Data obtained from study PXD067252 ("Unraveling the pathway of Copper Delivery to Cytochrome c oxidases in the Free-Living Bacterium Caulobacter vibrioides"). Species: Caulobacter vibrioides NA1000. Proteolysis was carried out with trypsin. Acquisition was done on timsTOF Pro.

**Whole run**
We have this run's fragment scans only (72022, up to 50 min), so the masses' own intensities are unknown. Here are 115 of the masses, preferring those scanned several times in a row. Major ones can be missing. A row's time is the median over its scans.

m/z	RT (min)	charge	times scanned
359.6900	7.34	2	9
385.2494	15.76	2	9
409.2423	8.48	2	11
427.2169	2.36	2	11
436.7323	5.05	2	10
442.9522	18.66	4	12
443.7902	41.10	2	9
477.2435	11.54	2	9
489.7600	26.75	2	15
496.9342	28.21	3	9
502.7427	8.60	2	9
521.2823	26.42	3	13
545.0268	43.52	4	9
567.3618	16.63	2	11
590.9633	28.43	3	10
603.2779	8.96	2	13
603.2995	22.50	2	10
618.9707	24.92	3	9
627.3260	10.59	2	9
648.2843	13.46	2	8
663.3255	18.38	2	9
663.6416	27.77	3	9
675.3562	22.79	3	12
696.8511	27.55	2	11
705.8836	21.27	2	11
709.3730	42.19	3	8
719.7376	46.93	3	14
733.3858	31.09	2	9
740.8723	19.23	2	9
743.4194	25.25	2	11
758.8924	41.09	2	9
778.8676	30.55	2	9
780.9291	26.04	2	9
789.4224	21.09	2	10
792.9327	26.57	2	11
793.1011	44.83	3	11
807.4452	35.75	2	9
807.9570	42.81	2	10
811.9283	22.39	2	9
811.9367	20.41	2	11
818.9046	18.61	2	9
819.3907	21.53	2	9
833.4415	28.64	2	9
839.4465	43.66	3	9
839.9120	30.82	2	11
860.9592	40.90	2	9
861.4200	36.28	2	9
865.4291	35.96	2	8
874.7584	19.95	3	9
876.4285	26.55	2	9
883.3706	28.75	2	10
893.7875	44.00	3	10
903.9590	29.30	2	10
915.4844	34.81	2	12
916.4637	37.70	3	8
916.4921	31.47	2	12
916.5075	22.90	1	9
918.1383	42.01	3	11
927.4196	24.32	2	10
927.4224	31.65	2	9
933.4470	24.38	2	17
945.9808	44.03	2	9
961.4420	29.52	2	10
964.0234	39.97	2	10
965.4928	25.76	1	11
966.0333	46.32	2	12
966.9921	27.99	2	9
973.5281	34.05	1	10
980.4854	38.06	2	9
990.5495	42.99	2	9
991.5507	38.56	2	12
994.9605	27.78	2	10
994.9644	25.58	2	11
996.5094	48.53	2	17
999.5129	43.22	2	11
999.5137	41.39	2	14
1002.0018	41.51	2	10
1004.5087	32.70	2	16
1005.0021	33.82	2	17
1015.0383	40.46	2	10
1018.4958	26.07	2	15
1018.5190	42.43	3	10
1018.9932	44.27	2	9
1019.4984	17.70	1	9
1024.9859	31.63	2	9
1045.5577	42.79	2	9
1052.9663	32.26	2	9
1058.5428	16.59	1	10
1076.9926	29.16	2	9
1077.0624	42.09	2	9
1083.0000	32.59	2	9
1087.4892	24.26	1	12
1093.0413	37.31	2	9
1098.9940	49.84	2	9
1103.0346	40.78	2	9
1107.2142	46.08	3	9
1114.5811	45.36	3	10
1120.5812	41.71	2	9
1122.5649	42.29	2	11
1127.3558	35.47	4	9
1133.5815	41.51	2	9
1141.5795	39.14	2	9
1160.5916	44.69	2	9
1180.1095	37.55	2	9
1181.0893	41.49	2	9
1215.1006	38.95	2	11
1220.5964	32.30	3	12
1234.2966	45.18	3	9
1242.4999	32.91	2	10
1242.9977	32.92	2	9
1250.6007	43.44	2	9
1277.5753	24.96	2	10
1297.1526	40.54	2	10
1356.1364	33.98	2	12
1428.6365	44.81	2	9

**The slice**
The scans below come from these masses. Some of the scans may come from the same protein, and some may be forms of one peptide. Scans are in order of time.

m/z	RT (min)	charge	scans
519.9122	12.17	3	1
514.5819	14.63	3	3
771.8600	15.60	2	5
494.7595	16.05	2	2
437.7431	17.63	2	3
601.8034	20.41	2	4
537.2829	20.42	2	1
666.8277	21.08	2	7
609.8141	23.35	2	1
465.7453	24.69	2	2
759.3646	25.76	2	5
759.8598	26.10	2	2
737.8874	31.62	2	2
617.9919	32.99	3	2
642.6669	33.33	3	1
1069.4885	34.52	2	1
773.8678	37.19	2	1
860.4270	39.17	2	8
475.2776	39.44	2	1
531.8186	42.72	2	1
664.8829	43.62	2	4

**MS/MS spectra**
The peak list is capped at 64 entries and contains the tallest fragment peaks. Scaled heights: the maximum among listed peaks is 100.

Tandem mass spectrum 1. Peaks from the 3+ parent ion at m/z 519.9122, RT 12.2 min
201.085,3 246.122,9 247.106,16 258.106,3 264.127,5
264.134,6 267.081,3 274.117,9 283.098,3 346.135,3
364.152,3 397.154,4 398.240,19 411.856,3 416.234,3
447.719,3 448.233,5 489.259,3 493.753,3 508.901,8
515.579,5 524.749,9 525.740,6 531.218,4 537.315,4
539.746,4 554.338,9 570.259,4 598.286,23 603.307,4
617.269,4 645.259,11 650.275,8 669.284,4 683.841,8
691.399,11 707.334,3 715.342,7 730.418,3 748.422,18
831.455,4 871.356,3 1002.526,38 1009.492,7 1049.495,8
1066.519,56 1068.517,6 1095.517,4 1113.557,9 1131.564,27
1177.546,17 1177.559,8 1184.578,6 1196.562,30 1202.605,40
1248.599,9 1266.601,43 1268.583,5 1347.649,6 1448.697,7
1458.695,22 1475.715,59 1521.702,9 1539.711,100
Likeliest peptide: QYAEGNM[+15.9949]GHRPGPK - 0.99
Annotation:
264.134	a2+
274.117	b2-H2O+
346.135	b3-NH3+
364.152	int(YAE)
398.240	y4+
416.234	y8-CH4SO++
448.233	y8++
531.218	b5-H2O+
537.315	y5-NH3+
554.338	y5+
598.286	y11++
645.259	b6-H2O+
691.399	y6+
715.342	y13++
748.422	y7+
831.455	y8-CH4SO+
1002.526	y10-CH4SO+
1009.492	y9+
1049.495	y10-NH3+
1066.519	y10+
1131.564	y11-CH4SO+
1177.559	y11-H2O+
1202.605	y12-CH4SO+
1248.599	y12-H2O+
1266.601	y12+

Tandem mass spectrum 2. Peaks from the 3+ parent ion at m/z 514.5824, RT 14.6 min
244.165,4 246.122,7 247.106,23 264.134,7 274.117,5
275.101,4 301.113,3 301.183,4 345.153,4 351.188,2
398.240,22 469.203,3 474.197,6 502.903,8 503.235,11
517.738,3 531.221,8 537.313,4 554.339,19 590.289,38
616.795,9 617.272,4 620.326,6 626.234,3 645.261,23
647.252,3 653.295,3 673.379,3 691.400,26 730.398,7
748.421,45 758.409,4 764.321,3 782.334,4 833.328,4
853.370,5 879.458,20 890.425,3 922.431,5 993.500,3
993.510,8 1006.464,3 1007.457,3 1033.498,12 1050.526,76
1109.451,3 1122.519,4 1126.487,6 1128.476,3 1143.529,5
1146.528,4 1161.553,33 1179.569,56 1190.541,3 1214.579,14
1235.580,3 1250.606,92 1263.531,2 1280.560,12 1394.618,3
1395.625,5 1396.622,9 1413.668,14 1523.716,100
Against scan 1, the neutral mass is about 15.99 Da lighter. Shared peaks include that scan's y4+, y5+, y6+ and y7+. Shifted by that mass, divided by the ion's charge: that scan's y9+ to 993.500, y10+ to 1050.526, y11++ to 590.289, y12+ to 1250.606.
Likeliest peptide: QYAEGNMGHRPGPK - 0.99
Annotation:
244.165	y2+
264.134	a2+
274.117	b2-H2O+
275.101	b2-NH3+
301.113	int(EGN)
345.153	b3-H2O+
351.188	int(GHR)
398.240	y4+
474.197	b4-H2O+
531.221	b5-H2O+
537.313	y5-NH3+
554.339	y5+
590.289	y11++
616.795	y12-H2O++
645.261	b6-H2O+
691.400	y6+
748.421	y7+
833.328	b8-H2O+
879.458	y8+
993.500	y9+
1033.498	y10-NH3+
1050.526	y10+
1126.487	b10-H2O+
1161.553	y11-H2O+
1179.569	y11+
1250.606	y12+
1280.560	b12-H2O+
1395.625	b13+
1413.668	y13+

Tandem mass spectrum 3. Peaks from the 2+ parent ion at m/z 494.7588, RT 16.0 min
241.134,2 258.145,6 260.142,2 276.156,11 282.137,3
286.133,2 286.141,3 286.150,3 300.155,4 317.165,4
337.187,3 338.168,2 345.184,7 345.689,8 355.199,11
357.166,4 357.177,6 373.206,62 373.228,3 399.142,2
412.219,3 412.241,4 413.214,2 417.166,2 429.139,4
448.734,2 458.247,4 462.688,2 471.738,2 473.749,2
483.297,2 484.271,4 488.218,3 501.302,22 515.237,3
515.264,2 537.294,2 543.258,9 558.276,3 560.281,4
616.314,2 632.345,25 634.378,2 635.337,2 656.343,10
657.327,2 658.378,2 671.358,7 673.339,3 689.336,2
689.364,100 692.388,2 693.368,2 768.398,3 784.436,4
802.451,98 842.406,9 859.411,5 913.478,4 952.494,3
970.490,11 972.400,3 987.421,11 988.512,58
Likeliest peptide: GELGMKPEK - 0.99
Annotation:
258.145	y2-H2O+
260.142	int(MK)
276.156	y2+
300.155	b3+
317.165	int(GMK)
345.184	y6++
355.199	y3-H2O+
357.177	b4+
373.206	y3+
483.297	y4-H2O+
484.271	y4-NH3+
488.218	b5+
501.302	y4+
616.314	b6+
632.345	y5+
671.358	y6-H2O+
689.364	y6+
784.436	y7-H2O+
802.451	y7+
842.406	b8+
913.478	y8-H2O+
988.512	precursor+

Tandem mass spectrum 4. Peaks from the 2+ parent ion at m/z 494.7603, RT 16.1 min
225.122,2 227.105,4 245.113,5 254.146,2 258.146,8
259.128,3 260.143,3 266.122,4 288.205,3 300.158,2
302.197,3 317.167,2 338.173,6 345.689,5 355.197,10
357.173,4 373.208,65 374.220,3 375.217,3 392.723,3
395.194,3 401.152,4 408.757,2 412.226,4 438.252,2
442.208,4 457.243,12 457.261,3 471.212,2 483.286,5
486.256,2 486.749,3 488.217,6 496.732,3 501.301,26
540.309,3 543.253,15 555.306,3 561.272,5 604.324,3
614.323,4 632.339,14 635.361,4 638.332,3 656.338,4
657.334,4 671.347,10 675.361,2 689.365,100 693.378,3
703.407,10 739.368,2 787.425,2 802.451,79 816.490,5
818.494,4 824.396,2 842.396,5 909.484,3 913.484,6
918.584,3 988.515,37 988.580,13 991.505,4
Same precursor as scan 3 and at about the same time. Recurring here: scan 3's b4+, b5+, b8+, y3+, y4+, y5+, y6+ and y7+.
Likeliest peptide: GELGMKPEK - 0.99
Annotation:
258.146	y2-H2O+
259.128	y2-NH3+
260.143	int(MK)
300.158	b3+
355.197	y3-H2O+
357.173	b4+
373.208	y3+
392.723	y7-H2O++
457.243	y8-H2O++
483.286	y4-H2O+
486.256	precursor-NH3++
488.217	b5+
501.301	y4+
614.323	y5-H2O+
632.339	y5+
671.347	y6-H2O+
689.365	y6+
802.451	y7+
824.396	b8-H2O+
842.396	b8+
913.484	y8-H2O+
988.515	precursor+

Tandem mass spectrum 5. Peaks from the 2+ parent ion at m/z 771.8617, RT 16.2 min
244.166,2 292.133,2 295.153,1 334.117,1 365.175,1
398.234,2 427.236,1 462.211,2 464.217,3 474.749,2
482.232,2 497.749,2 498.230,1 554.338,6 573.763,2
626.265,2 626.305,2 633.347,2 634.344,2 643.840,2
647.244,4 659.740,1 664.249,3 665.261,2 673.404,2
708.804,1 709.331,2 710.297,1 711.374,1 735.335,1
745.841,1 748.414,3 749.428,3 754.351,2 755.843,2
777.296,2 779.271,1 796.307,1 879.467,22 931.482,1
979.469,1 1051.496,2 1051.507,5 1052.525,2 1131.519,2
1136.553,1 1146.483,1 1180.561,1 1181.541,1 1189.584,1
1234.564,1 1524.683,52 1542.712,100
Against scan 2, the neutral mass is about 0.98 Da heavier. Recurring here: that scan's y2+, y4+, y5+, y7+ and y8+. Shifted by that mass: scan 2's y10+ to 1051.507, y11+ to 1180.561.
Likeliest peptide: QYAEGN[+0.9840]MGHRPGPK - 0.99
Annotation:
244.166	y2+
292.133	b2+
398.234	y4+
482.232	int(MGHR)
497.749	y9++
554.338	y5+
626.305	y12++
647.244	b6-NH3+
664.249	b6+
748.414	y7+
777.296	b7-H2O+
879.467	y8+
1051.507	y10+
1180.561	y11+
1234.564	y12-NH3+
1542.712	precursor+

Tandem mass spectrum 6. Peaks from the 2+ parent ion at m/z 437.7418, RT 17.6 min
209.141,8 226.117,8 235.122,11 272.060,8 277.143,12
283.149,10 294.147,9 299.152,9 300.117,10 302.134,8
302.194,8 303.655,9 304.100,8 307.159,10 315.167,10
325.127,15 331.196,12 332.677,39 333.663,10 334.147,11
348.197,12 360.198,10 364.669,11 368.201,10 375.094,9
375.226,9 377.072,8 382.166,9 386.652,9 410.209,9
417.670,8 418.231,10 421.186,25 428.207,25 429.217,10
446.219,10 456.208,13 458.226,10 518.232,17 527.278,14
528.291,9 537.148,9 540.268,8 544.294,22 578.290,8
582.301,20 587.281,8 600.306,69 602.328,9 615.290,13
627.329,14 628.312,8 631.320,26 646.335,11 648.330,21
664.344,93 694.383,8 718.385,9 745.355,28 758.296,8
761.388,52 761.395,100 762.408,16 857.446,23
Likeliest peptide: IPHVD[-18.0106]SPK - 0.90
Annotation:
307.159	b6-H2O++
331.196	y3+
332.677	y6++
348.197	b3+
410.209	y4-H2O+
421.186	int(HVD[-18.0106]S)
428.207	y4+
527.278	y5+
544.294	b5+
615.290	int(PHVD[-18.0106]SP)
631.320	b6+
646.335	y6-H2O+
664.344	y6+
761.395	y7+

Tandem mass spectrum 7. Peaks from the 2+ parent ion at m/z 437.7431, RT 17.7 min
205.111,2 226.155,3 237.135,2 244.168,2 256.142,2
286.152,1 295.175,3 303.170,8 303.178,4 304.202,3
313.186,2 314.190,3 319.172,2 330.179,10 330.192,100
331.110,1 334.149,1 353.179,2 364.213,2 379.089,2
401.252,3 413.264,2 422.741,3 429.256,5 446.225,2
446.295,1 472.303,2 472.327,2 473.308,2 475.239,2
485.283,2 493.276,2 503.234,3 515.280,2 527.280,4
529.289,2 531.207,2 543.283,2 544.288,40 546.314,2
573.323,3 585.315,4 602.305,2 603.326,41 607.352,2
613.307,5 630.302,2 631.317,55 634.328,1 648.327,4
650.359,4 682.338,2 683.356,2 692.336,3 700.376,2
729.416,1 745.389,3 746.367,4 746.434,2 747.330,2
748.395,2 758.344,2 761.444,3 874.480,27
Likeliest peptide: unknown

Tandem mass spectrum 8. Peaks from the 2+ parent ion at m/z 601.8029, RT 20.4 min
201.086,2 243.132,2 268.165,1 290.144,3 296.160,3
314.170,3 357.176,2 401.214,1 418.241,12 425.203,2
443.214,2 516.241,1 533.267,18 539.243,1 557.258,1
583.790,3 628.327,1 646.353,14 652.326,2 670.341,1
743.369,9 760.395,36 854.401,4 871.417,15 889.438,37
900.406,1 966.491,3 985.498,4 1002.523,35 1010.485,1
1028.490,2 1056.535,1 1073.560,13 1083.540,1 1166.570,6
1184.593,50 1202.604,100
Likeliest peptide: EALENLDKDR - 0.99
Annotation:
201.086	b2+
243.132	int(LE)
290.144	y2+
296.160	b3-H2O+
314.170	b3+
357.176	int(LEN)
401.214	y3-NH3+
418.241	y3+
425.203	b4-H2O+
443.214	b4+
516.241	y4-NH3+
533.267	y4+
539.243	b5-H2O+
557.258	b5+
646.353	y5+
652.326	b6-H2O+
670.341	b6+
743.369	y6-NH3+
760.395	y6+
889.438	y7+
985.498	y8-NH3+
1002.523	y8+
1010.485	b9-H2O+
1028.490	b9+
1056.535	y9-NH3+
1073.560	y9+
1202.604	precursor+

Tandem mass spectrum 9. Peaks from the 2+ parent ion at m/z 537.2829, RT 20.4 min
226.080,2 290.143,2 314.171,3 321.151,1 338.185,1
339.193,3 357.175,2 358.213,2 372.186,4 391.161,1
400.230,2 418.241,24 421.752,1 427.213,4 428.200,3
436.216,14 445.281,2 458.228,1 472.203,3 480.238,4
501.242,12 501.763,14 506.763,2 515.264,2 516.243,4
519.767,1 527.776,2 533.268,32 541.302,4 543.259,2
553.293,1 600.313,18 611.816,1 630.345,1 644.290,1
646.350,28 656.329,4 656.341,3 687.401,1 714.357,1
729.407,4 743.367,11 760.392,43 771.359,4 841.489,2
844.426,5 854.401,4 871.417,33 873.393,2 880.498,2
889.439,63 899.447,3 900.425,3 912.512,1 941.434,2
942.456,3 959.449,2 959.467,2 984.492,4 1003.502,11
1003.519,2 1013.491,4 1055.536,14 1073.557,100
Relative to scan 8, this peptide measures about 129.04 Da lighter. Shared peaks include that scan's y2+, y3+, y4+, y5+, y6+ and y7+. Shifted by that mass: scan 8's b4+ to 314.171 (b3+ here), b6+ to 541.302 (b5+ here), b9+ to 899.447 (b8+ here).
Likeliest peptide: ALENLDKDR - 0.99
Annotation:
290.143	y2+
314.171	b3+
357.175	int(LEN)
372.186	y6-NH3++
400.230	y3-H2O+
418.241	y3+
436.216	y7-H2O++
472.203	int(ENLD)
501.763	y8++
515.264	y4-H2O+
516.243	y4-NH3+
533.268	y4+
541.302	b5+
646.350	y5+
656.329	b6+
743.367	y6-NH3+
760.392	y6+
871.417	y7-H2O+
889.439	y7+
899.447	b8+
1073.557	precursor+

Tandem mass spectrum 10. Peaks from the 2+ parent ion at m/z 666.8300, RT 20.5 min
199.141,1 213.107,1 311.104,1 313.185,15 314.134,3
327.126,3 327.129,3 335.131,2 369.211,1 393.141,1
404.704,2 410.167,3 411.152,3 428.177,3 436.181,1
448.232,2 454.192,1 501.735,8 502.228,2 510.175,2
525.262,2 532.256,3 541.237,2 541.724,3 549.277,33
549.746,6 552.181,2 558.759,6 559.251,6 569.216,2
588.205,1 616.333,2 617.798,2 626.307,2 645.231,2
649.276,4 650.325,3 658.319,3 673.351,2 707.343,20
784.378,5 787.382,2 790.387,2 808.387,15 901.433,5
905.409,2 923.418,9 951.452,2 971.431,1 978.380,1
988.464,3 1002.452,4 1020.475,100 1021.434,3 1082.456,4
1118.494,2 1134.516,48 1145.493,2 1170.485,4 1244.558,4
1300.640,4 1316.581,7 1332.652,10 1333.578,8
Likeliest peptide: VVNPDTGTPYNR - 0.99
Annotation:
199.141	b2+
313.185	b3+
314.134	int(PDT)
327.129	int(NPD)
404.704	y7++
428.177	int(NPDT)
501.735	y9-H2O++
502.228	y9-NH3++
525.262	b5+
532.256	y4-NH3+
549.277	y4+
558.759	y10-H2O++
559.251	y10-NH3++
626.307	b6+
650.325	y5+
658.319	precursor-NH3++
707.343	y6+
784.378	b8+
790.387	y7-H2O+
808.387	y7+
905.409	y8-H2O+
923.418	y8+
1002.452	y9-H2O+
1020.475	y9+
1134.516	y10+
1332.652	precursor+

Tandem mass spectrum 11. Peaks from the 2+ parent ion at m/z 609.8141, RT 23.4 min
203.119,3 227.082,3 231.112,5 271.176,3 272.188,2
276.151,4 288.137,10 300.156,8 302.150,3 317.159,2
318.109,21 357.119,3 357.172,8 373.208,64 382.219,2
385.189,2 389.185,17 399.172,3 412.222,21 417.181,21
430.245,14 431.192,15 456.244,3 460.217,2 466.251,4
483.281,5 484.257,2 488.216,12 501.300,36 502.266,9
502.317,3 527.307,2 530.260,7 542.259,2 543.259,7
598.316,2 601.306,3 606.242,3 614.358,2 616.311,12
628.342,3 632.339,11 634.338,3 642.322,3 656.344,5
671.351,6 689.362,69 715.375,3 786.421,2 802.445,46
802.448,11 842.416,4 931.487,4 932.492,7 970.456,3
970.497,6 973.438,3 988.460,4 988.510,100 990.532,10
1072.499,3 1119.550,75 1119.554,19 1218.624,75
Compared with scan 4, this peptide measures about 230.11 Da heavier. Shared peaks include scan 4's y3+, y4+, y5+, y6+ and y7+. Shifted by that mass: scan 4's b3+ to 530.260 (b5+ here), b8+ to 1072.499 (b10+ here).
Likeliest peptide: VMGELGMKPEK - 0.99
Annotation:
203.119	a2+
231.112	b2+
276.151	y2+
288.137	b3+
300.156	int(GEL)
302.150	int(LGM)
318.109	int(MGE)
357.172	int(GELG)
373.208	y3+
389.185	a4+
399.172	b4-H2O+
417.181	b4+
430.245	int(LGMK)
431.192	int(MGEL)
466.251	y8++
501.300	y4+
502.266	a5+
530.260	b5+
601.306	precursor-NH3++
632.339	y5+
671.351	y6-H2O+
689.362	y6+
802.448	y7+
931.487	y8+
970.497	y9-H2O+
988.510	y9+
1072.499	b10+
1119.554	y10+
1218.624	precursor+

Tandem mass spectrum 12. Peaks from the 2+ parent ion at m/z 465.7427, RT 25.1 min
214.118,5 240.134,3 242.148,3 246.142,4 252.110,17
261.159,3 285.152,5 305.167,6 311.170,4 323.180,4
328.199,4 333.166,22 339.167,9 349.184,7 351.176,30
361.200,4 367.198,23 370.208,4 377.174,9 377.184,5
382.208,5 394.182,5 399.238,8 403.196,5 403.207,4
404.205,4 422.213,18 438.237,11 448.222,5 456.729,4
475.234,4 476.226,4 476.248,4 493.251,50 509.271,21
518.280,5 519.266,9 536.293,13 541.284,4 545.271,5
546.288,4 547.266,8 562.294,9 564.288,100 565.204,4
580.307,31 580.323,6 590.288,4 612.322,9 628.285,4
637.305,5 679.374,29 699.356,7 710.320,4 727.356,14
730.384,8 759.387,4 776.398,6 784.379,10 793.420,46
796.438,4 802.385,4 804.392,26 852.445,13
Likeliest peptide: HNVAAAYGK - 0.99
Annotation:
214.118	int(NV)
242.148	int(VAA)
252.110	b2+
323.180	a3+
333.166	b3-H2O+
349.184	y3-H2O+
351.176	b3+
367.198	y3+
377.184	int(AAAY)
404.205	b4-H2O+
422.213	b4+
438.237	y4+
456.729	precursor-H2O++
475.234	b5-H2O+
476.226	b5-NH3+
493.251	b5+
509.271	y5+
536.293	a6+
546.288	b6-H2O+
547.266	b6-NH3+
564.288	b6+
580.307	y6+
679.374	y7+
699.356	a7+
710.320	b7-NH3+
727.356	b7+
776.398	y8-NH3+
784.379	b8+
793.420	y8+

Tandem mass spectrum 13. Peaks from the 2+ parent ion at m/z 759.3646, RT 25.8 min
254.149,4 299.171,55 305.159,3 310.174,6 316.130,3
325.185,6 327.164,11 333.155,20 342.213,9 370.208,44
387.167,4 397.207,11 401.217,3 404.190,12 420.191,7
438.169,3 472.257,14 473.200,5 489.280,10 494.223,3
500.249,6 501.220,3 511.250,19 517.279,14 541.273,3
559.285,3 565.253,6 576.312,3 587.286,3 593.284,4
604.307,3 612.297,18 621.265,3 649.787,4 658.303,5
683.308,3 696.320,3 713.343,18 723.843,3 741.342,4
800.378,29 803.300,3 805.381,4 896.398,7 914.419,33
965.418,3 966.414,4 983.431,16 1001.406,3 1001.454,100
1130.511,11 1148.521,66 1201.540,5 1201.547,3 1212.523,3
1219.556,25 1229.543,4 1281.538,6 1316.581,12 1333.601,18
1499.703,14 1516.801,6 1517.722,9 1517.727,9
Likeliest peptide: AINAFSNSTTNSYK - 0.99
Annotation:
299.171	b3+
310.174	y2+
333.155	int(NAF)
342.213	a4+
370.208	b4+
397.207	y3+
489.280	a5+
494.223	y4-NH3+
500.249	b5-NH3+
511.250	y4+
517.279	b5+
576.312	a6+
587.286	b6-NH3+
604.307	b6+
612.297	y5+
658.303	y12-H2O++
696.320	y6-NH3+
713.343	y6+
723.843	y13++
800.378	y7+
805.381	b8+
914.419	y8+
983.431	y9-H2O+
1001.454	y9+
1130.511	y10-H2O+
1148.521	y10+
1201.547	y11-H2O+
1219.556	y11+
1316.581	y12-NH3+
1333.601	y12+
1517.722	precursor+

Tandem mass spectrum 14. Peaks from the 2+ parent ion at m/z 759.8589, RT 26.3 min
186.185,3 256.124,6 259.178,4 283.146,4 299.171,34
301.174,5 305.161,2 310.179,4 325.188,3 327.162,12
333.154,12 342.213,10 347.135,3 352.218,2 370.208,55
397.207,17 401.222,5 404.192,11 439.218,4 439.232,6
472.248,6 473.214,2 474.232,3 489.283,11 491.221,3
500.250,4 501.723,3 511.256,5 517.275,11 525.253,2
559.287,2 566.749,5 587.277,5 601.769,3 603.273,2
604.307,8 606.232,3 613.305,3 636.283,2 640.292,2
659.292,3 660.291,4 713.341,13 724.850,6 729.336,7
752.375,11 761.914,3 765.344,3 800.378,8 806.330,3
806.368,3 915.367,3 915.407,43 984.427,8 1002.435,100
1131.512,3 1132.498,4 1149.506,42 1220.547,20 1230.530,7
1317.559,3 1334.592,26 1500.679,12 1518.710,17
Relative to scan 13, the neutral mass is about 0.99 Da heavier. The peaks in common include scan 13's b4+, b5+, b6+, y2+, y3+, y4+, y6+ and y7+. Shifted by that mass: that scan's b8+ to 806.368, y8+ to 915.407, y9+ to 1002.435, y10+ to 1149.506, y11+ to 1220.547.
Likeliest peptide: AINAFSN[+0.9840]STTNSYK - 0.99
Annotation:
299.171	b3+
310.179	y2+
333.154	int(NAF)
342.213	a4+
370.208	b4+
397.207	y3+
489.283	a5+
500.250	b5-NH3+
501.723	y9++
511.256	y4+
517.275	b5+
566.749	y10-NH3++
587.277	b6-NH3+
601.769	y11-H2O++
604.307	b6+
659.292	y12-NH3++
713.341	y6+
800.378	y7+
806.368	b8+
915.407	y8+
984.427	y9-H2O+
1002.435	y9+
1131.512	y10-H2O+
1149.506	y10+
1220.547	y11+
1317.559	y12-NH3+
1334.592	y12+
1518.710	precursor+

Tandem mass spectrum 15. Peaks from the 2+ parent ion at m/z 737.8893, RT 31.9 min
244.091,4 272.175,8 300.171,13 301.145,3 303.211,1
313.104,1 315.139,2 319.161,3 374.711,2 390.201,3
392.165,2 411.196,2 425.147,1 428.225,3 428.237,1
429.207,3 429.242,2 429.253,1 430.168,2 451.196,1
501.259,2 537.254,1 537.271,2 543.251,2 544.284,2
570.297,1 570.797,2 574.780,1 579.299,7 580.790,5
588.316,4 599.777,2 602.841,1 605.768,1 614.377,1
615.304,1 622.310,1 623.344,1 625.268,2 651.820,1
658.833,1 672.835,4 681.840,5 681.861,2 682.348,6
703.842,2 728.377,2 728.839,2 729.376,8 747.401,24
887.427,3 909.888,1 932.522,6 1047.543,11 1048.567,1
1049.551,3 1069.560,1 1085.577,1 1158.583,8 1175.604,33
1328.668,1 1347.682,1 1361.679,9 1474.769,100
Likeliest peptide: IWQDGKPLFAGDK - 0.99
Annotation:
244.091	int(QD)
272.175	a2+
300.171	b2+
319.161	y3+
390.201	y4+
411.196	b3-NH3+
428.225	b3+
429.207	int(QDGK)
429.242	y8-H2O++
537.271	y5+
543.251	b4+
570.297	b10-NH3++
579.299	y11-H2O++
588.316	y11++
672.835	y12-NH3++
728.377	b6+
729.376	precursor-NH3++
747.401	y7+
932.522	y9+
1047.543	y10+
1085.577	b9+
1158.583	y11-NH3+
1175.604	y11+
1328.668	b12+
1361.679	y12+
1474.769	precursor+

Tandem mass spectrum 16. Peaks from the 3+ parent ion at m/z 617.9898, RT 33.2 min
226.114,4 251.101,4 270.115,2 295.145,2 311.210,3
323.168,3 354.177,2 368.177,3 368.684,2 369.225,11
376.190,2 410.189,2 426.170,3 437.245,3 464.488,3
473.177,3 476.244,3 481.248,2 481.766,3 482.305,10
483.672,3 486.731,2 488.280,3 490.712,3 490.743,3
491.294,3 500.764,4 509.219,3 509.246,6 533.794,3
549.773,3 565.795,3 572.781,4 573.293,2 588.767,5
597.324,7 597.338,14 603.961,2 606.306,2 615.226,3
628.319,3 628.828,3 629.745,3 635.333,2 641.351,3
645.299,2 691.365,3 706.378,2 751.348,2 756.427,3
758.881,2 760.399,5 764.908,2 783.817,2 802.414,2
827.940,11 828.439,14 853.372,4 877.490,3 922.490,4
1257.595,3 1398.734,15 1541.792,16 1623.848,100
Likeliest peptide: IDPGAPADKNLYDLPPR - 0.90
Annotation:
369.225	y3+
437.245	y7++
482.305	y4+
597.338	y5+
628.319	b12++
691.365	y12-NH3++
760.399	y6+
1398.734	y12+
1623.848	y15+

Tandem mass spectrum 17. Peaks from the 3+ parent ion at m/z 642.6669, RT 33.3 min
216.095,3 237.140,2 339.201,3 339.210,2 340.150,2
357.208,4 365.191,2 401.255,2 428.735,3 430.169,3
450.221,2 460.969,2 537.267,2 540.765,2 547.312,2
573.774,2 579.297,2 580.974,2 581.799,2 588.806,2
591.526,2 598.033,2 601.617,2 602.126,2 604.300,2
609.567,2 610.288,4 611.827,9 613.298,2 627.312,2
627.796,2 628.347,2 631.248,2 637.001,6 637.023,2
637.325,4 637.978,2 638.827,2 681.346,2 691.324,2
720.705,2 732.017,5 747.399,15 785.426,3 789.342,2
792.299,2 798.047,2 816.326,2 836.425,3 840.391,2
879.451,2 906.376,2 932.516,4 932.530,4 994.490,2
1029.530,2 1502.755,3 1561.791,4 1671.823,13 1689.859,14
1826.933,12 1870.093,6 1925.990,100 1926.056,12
Relative to scan 15, the neutral mass is about 451.21 Da heavier. Shared peaks include scan 15's y5+, y7+ and y9+. Shifted by that mass: scan 15's b3+ to 879.451 (b7+ here).
Likeliest peptide: VHQSIWQDGKPLFAGDK - 0.99
Annotation:
365.191	b3+
430.169	int(WQD)
537.267	y5+
579.297	y11-H2O++
637.001	precursor-NH3+++
638.827	b11++
681.346	y12++
747.399	y7+
836.425	y15-H2O++
879.451	b7+
932.516	y9+
994.490	b8+
1029.530	y10-H2O+
1561.791	y14+
1671.823	y15-H2O+
1689.859	y15+
1826.933	y16+
1925.990	precursor+

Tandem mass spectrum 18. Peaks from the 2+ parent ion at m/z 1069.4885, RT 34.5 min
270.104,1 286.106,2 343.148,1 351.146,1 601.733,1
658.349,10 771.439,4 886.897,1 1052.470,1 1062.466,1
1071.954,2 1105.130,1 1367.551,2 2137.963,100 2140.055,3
Likeliest peptide: PHDTSYSFDSTELPVNSNK - 0.60
Annotation:
658.349	y6+
771.439	y7+
886.897	b16-H2O++
1367.551	b12+
2137.963	precursor+

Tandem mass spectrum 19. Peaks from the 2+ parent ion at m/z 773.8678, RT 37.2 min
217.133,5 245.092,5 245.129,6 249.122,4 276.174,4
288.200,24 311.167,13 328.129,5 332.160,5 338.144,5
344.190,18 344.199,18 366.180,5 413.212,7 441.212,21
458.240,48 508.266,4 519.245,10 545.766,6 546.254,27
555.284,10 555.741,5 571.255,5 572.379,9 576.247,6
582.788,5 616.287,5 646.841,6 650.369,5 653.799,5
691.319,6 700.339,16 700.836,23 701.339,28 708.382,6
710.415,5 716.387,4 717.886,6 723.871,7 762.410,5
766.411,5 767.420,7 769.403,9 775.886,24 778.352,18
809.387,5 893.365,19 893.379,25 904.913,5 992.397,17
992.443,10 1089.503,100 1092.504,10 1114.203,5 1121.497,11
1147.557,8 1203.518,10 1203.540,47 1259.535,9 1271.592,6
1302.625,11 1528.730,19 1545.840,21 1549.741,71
Likeliest peptide: FPVNPVDSC[+57.0215]QDLR - 0.99
Annotation:
217.133	a2+
245.129	b2+
288.200	y2+
344.199	b3+
441.212	b4-NH3+
458.240	b4+
555.284	b5+
691.319	y5+
700.339	y12++
700.836	y12++ iso1
701.339	y12++ iso2
778.352	y6+
893.379	y7+
992.443	y8+
1089.503	y9+
1203.540	y10+
1259.535	b11+
1302.625	y11+

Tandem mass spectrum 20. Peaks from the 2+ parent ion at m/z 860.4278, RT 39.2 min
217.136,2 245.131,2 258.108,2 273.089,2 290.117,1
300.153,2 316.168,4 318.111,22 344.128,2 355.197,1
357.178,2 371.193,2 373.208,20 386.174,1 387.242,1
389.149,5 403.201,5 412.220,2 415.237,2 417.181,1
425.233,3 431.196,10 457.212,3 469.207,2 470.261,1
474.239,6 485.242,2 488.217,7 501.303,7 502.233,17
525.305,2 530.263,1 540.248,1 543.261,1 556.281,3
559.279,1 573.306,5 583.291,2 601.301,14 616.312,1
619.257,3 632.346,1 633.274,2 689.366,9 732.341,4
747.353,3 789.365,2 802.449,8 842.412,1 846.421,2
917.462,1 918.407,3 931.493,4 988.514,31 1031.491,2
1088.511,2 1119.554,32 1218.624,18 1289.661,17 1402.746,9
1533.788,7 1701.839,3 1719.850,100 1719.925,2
Against scan 11, this peptide measures about 501.23 Da heavier. Recurring here: scan 11's y3+, y4+, y5+, y6+, y7+, y8+, y9+ and y10+. Shifted by that mass: scan 11's b2+ to 732.341 (b7+ here), b3+ to 789.365 (b8+ here), b4+ to 918.407 (b9+ here), b5+ to 1031.491 (b10+ here).
Likeliest peptide: GEMLAVMGELGMKPEK - 0.99
Annotation:
217.136	int(ML-CO)
245.131	int(ML)
290.117	a3+
316.168	int(MLA)
318.111	b3+
355.197	y3-H2O+
357.178	int(GELG)
373.208	y3+
403.201	a4+
415.237	int(MLAV)
417.181	int(VMGE)
431.196	b4+
474.239	a5+
501.303	y4+
502.233	b5+
573.306	a6+
583.291	b6-H2O+
601.301	b6+
632.346	y5+
689.366	y6+
732.341	b7+
789.365	b8+
802.449	y7+
918.407	b9+
931.493	y8+
988.514	y9+
1031.491	b10+
1088.511	b11+
1119.554	y10+
1218.624	y11+
1289.661	y12+
1402.746	y13+
1533.788	y14+
1719.850	precursor+

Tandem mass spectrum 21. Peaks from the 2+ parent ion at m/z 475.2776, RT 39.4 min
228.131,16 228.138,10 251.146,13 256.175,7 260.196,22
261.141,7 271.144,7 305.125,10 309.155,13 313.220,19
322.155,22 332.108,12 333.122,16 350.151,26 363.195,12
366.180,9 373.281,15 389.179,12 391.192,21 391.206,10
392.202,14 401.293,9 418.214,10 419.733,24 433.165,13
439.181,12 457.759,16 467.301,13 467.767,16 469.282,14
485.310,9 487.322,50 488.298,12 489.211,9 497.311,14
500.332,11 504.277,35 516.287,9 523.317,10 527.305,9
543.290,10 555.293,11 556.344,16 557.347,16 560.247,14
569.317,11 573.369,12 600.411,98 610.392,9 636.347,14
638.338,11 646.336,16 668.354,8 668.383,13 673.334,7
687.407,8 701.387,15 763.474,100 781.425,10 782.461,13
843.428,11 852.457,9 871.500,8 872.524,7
Likeliest peptide: WYIGGIIK - 0.99
Annotation:
260.196	y2+
322.155	a2+
350.151	b2+
373.281	y3+
487.322	y5+
600.411	y6+
763.474	y7+

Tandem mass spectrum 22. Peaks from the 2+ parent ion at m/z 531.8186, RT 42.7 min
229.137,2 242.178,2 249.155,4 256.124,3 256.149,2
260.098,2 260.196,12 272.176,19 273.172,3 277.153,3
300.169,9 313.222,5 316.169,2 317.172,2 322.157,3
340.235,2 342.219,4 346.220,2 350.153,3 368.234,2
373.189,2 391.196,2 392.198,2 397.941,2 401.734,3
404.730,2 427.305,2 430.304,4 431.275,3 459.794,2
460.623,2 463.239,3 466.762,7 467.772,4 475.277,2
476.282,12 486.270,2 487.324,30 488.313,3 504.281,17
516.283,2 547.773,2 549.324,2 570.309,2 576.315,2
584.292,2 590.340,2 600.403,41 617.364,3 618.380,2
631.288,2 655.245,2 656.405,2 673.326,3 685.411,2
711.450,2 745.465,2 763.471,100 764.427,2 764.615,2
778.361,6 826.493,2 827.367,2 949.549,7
Against scan 21, the neutral mass is about 113.08 Da heavier. Recurring here: scan 21's y2+, y5+, y6+ and y7+. Shifted by that mass: scan 21's b2+ to 463.239 (b3+ here).
Likeliest peptide: LWYIGGIIK - 0.99
Annotation:
260.196	y2+
272.176	a2+
277.153	int(YI)
300.169	b2+
391.196	int(YIGG)
430.304	y4+
463.239	b3+
466.762	y8-NH3++
475.277	y8++
487.324	y5+
576.315	b4+
600.403	y6+
763.471	y7+
949.549	y8+

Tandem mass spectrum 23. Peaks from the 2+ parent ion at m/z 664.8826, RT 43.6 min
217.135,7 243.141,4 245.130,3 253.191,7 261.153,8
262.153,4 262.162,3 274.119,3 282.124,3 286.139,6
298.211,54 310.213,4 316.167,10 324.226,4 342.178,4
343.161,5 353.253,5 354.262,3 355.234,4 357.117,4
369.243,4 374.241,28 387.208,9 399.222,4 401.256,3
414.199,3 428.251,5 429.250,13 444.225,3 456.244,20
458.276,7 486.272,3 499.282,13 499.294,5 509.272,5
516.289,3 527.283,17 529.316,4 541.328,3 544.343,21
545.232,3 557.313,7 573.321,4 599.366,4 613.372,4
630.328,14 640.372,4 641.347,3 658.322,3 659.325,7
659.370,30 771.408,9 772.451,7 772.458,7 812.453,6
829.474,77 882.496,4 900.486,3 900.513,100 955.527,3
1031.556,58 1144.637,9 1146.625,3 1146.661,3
Likeliest peptide: ALLMAGLDGIINK - 0.99
Annotation:
217.135	int(LM-CO)
245.130	int(LM)
261.153	y2+
286.139	int(GLD)
298.211	b3+
316.167	int(LMA)
343.161	int(GLDG)
374.241	y3+
399.222	int(LDGI)
401.256	a4+
429.250	b4+
516.289	y10++
529.316	a6+
544.343	y5+
557.313	b6+
659.370	y6+
772.458	y7+
812.453	y8-NH3+
829.474	y8+
882.496	y9-H2O+
900.513	y9+
955.527	b10+
1031.556	y10+
1144.637	y11+

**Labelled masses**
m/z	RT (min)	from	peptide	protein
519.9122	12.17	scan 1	QYAEGNM[+15.9949]GHRPGPK	glnA
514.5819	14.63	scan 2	QYAEGNMGHRPGPK	glnA
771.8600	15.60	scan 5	QYAEGN[+0.9840]MGHRPGPK	glnA
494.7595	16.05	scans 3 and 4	GELGMKPEK	glnA
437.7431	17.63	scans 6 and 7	IPHVD[-18.0106]SPK	glnA
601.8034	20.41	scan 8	EALENLDKDR	glnA
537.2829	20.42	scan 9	ALENLDKDR	glnA
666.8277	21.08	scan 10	VVNPDTGTPYNR	glnA
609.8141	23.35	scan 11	VMGELGMKPEK	glnA
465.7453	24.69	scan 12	HNVAAAYGK	glnA
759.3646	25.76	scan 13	AINAFSNSTTNSYK	glnA
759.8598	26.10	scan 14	AINAFSN[+0.9840]STTNSYK	glnA
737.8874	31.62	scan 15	IWQDGKPLFAGDK	glnA
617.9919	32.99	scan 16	IDPGAPADKNLYDLPPR	glnA
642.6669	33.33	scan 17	VHQSIWQDGKPLFAGDK	glnA
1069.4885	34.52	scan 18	PHDTSYSFDSTELPVNSNK (uncertain)	glnA, if the peptide is right
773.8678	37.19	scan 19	FPVNPVDSC[+57.0215]QDLR	glnA
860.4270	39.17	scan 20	GEMLAVMGELGMKPEK	glnA
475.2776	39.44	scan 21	WYIGGIIK	glnA
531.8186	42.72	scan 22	LWYIGGIIK	glnA
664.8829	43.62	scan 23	ALLMAGLDGIINK	glnA

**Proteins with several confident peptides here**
- Scans 1, 2, 3, 4, 5, 6, 8, 9, 10, 11, 12, 13, 14, 15, 16, 17, 19, 20, 21, 22 and 23: 17 peptides of Glutamine synthetase (glnA, A0A0H3C9D7). These scans cover residues 93-104, 165-178, 182-210, 244-252, 271-287, 296-304, 308-321, 346-353, 374-403 and 417-426 of its 469 residues. Scan 18 may belong here too.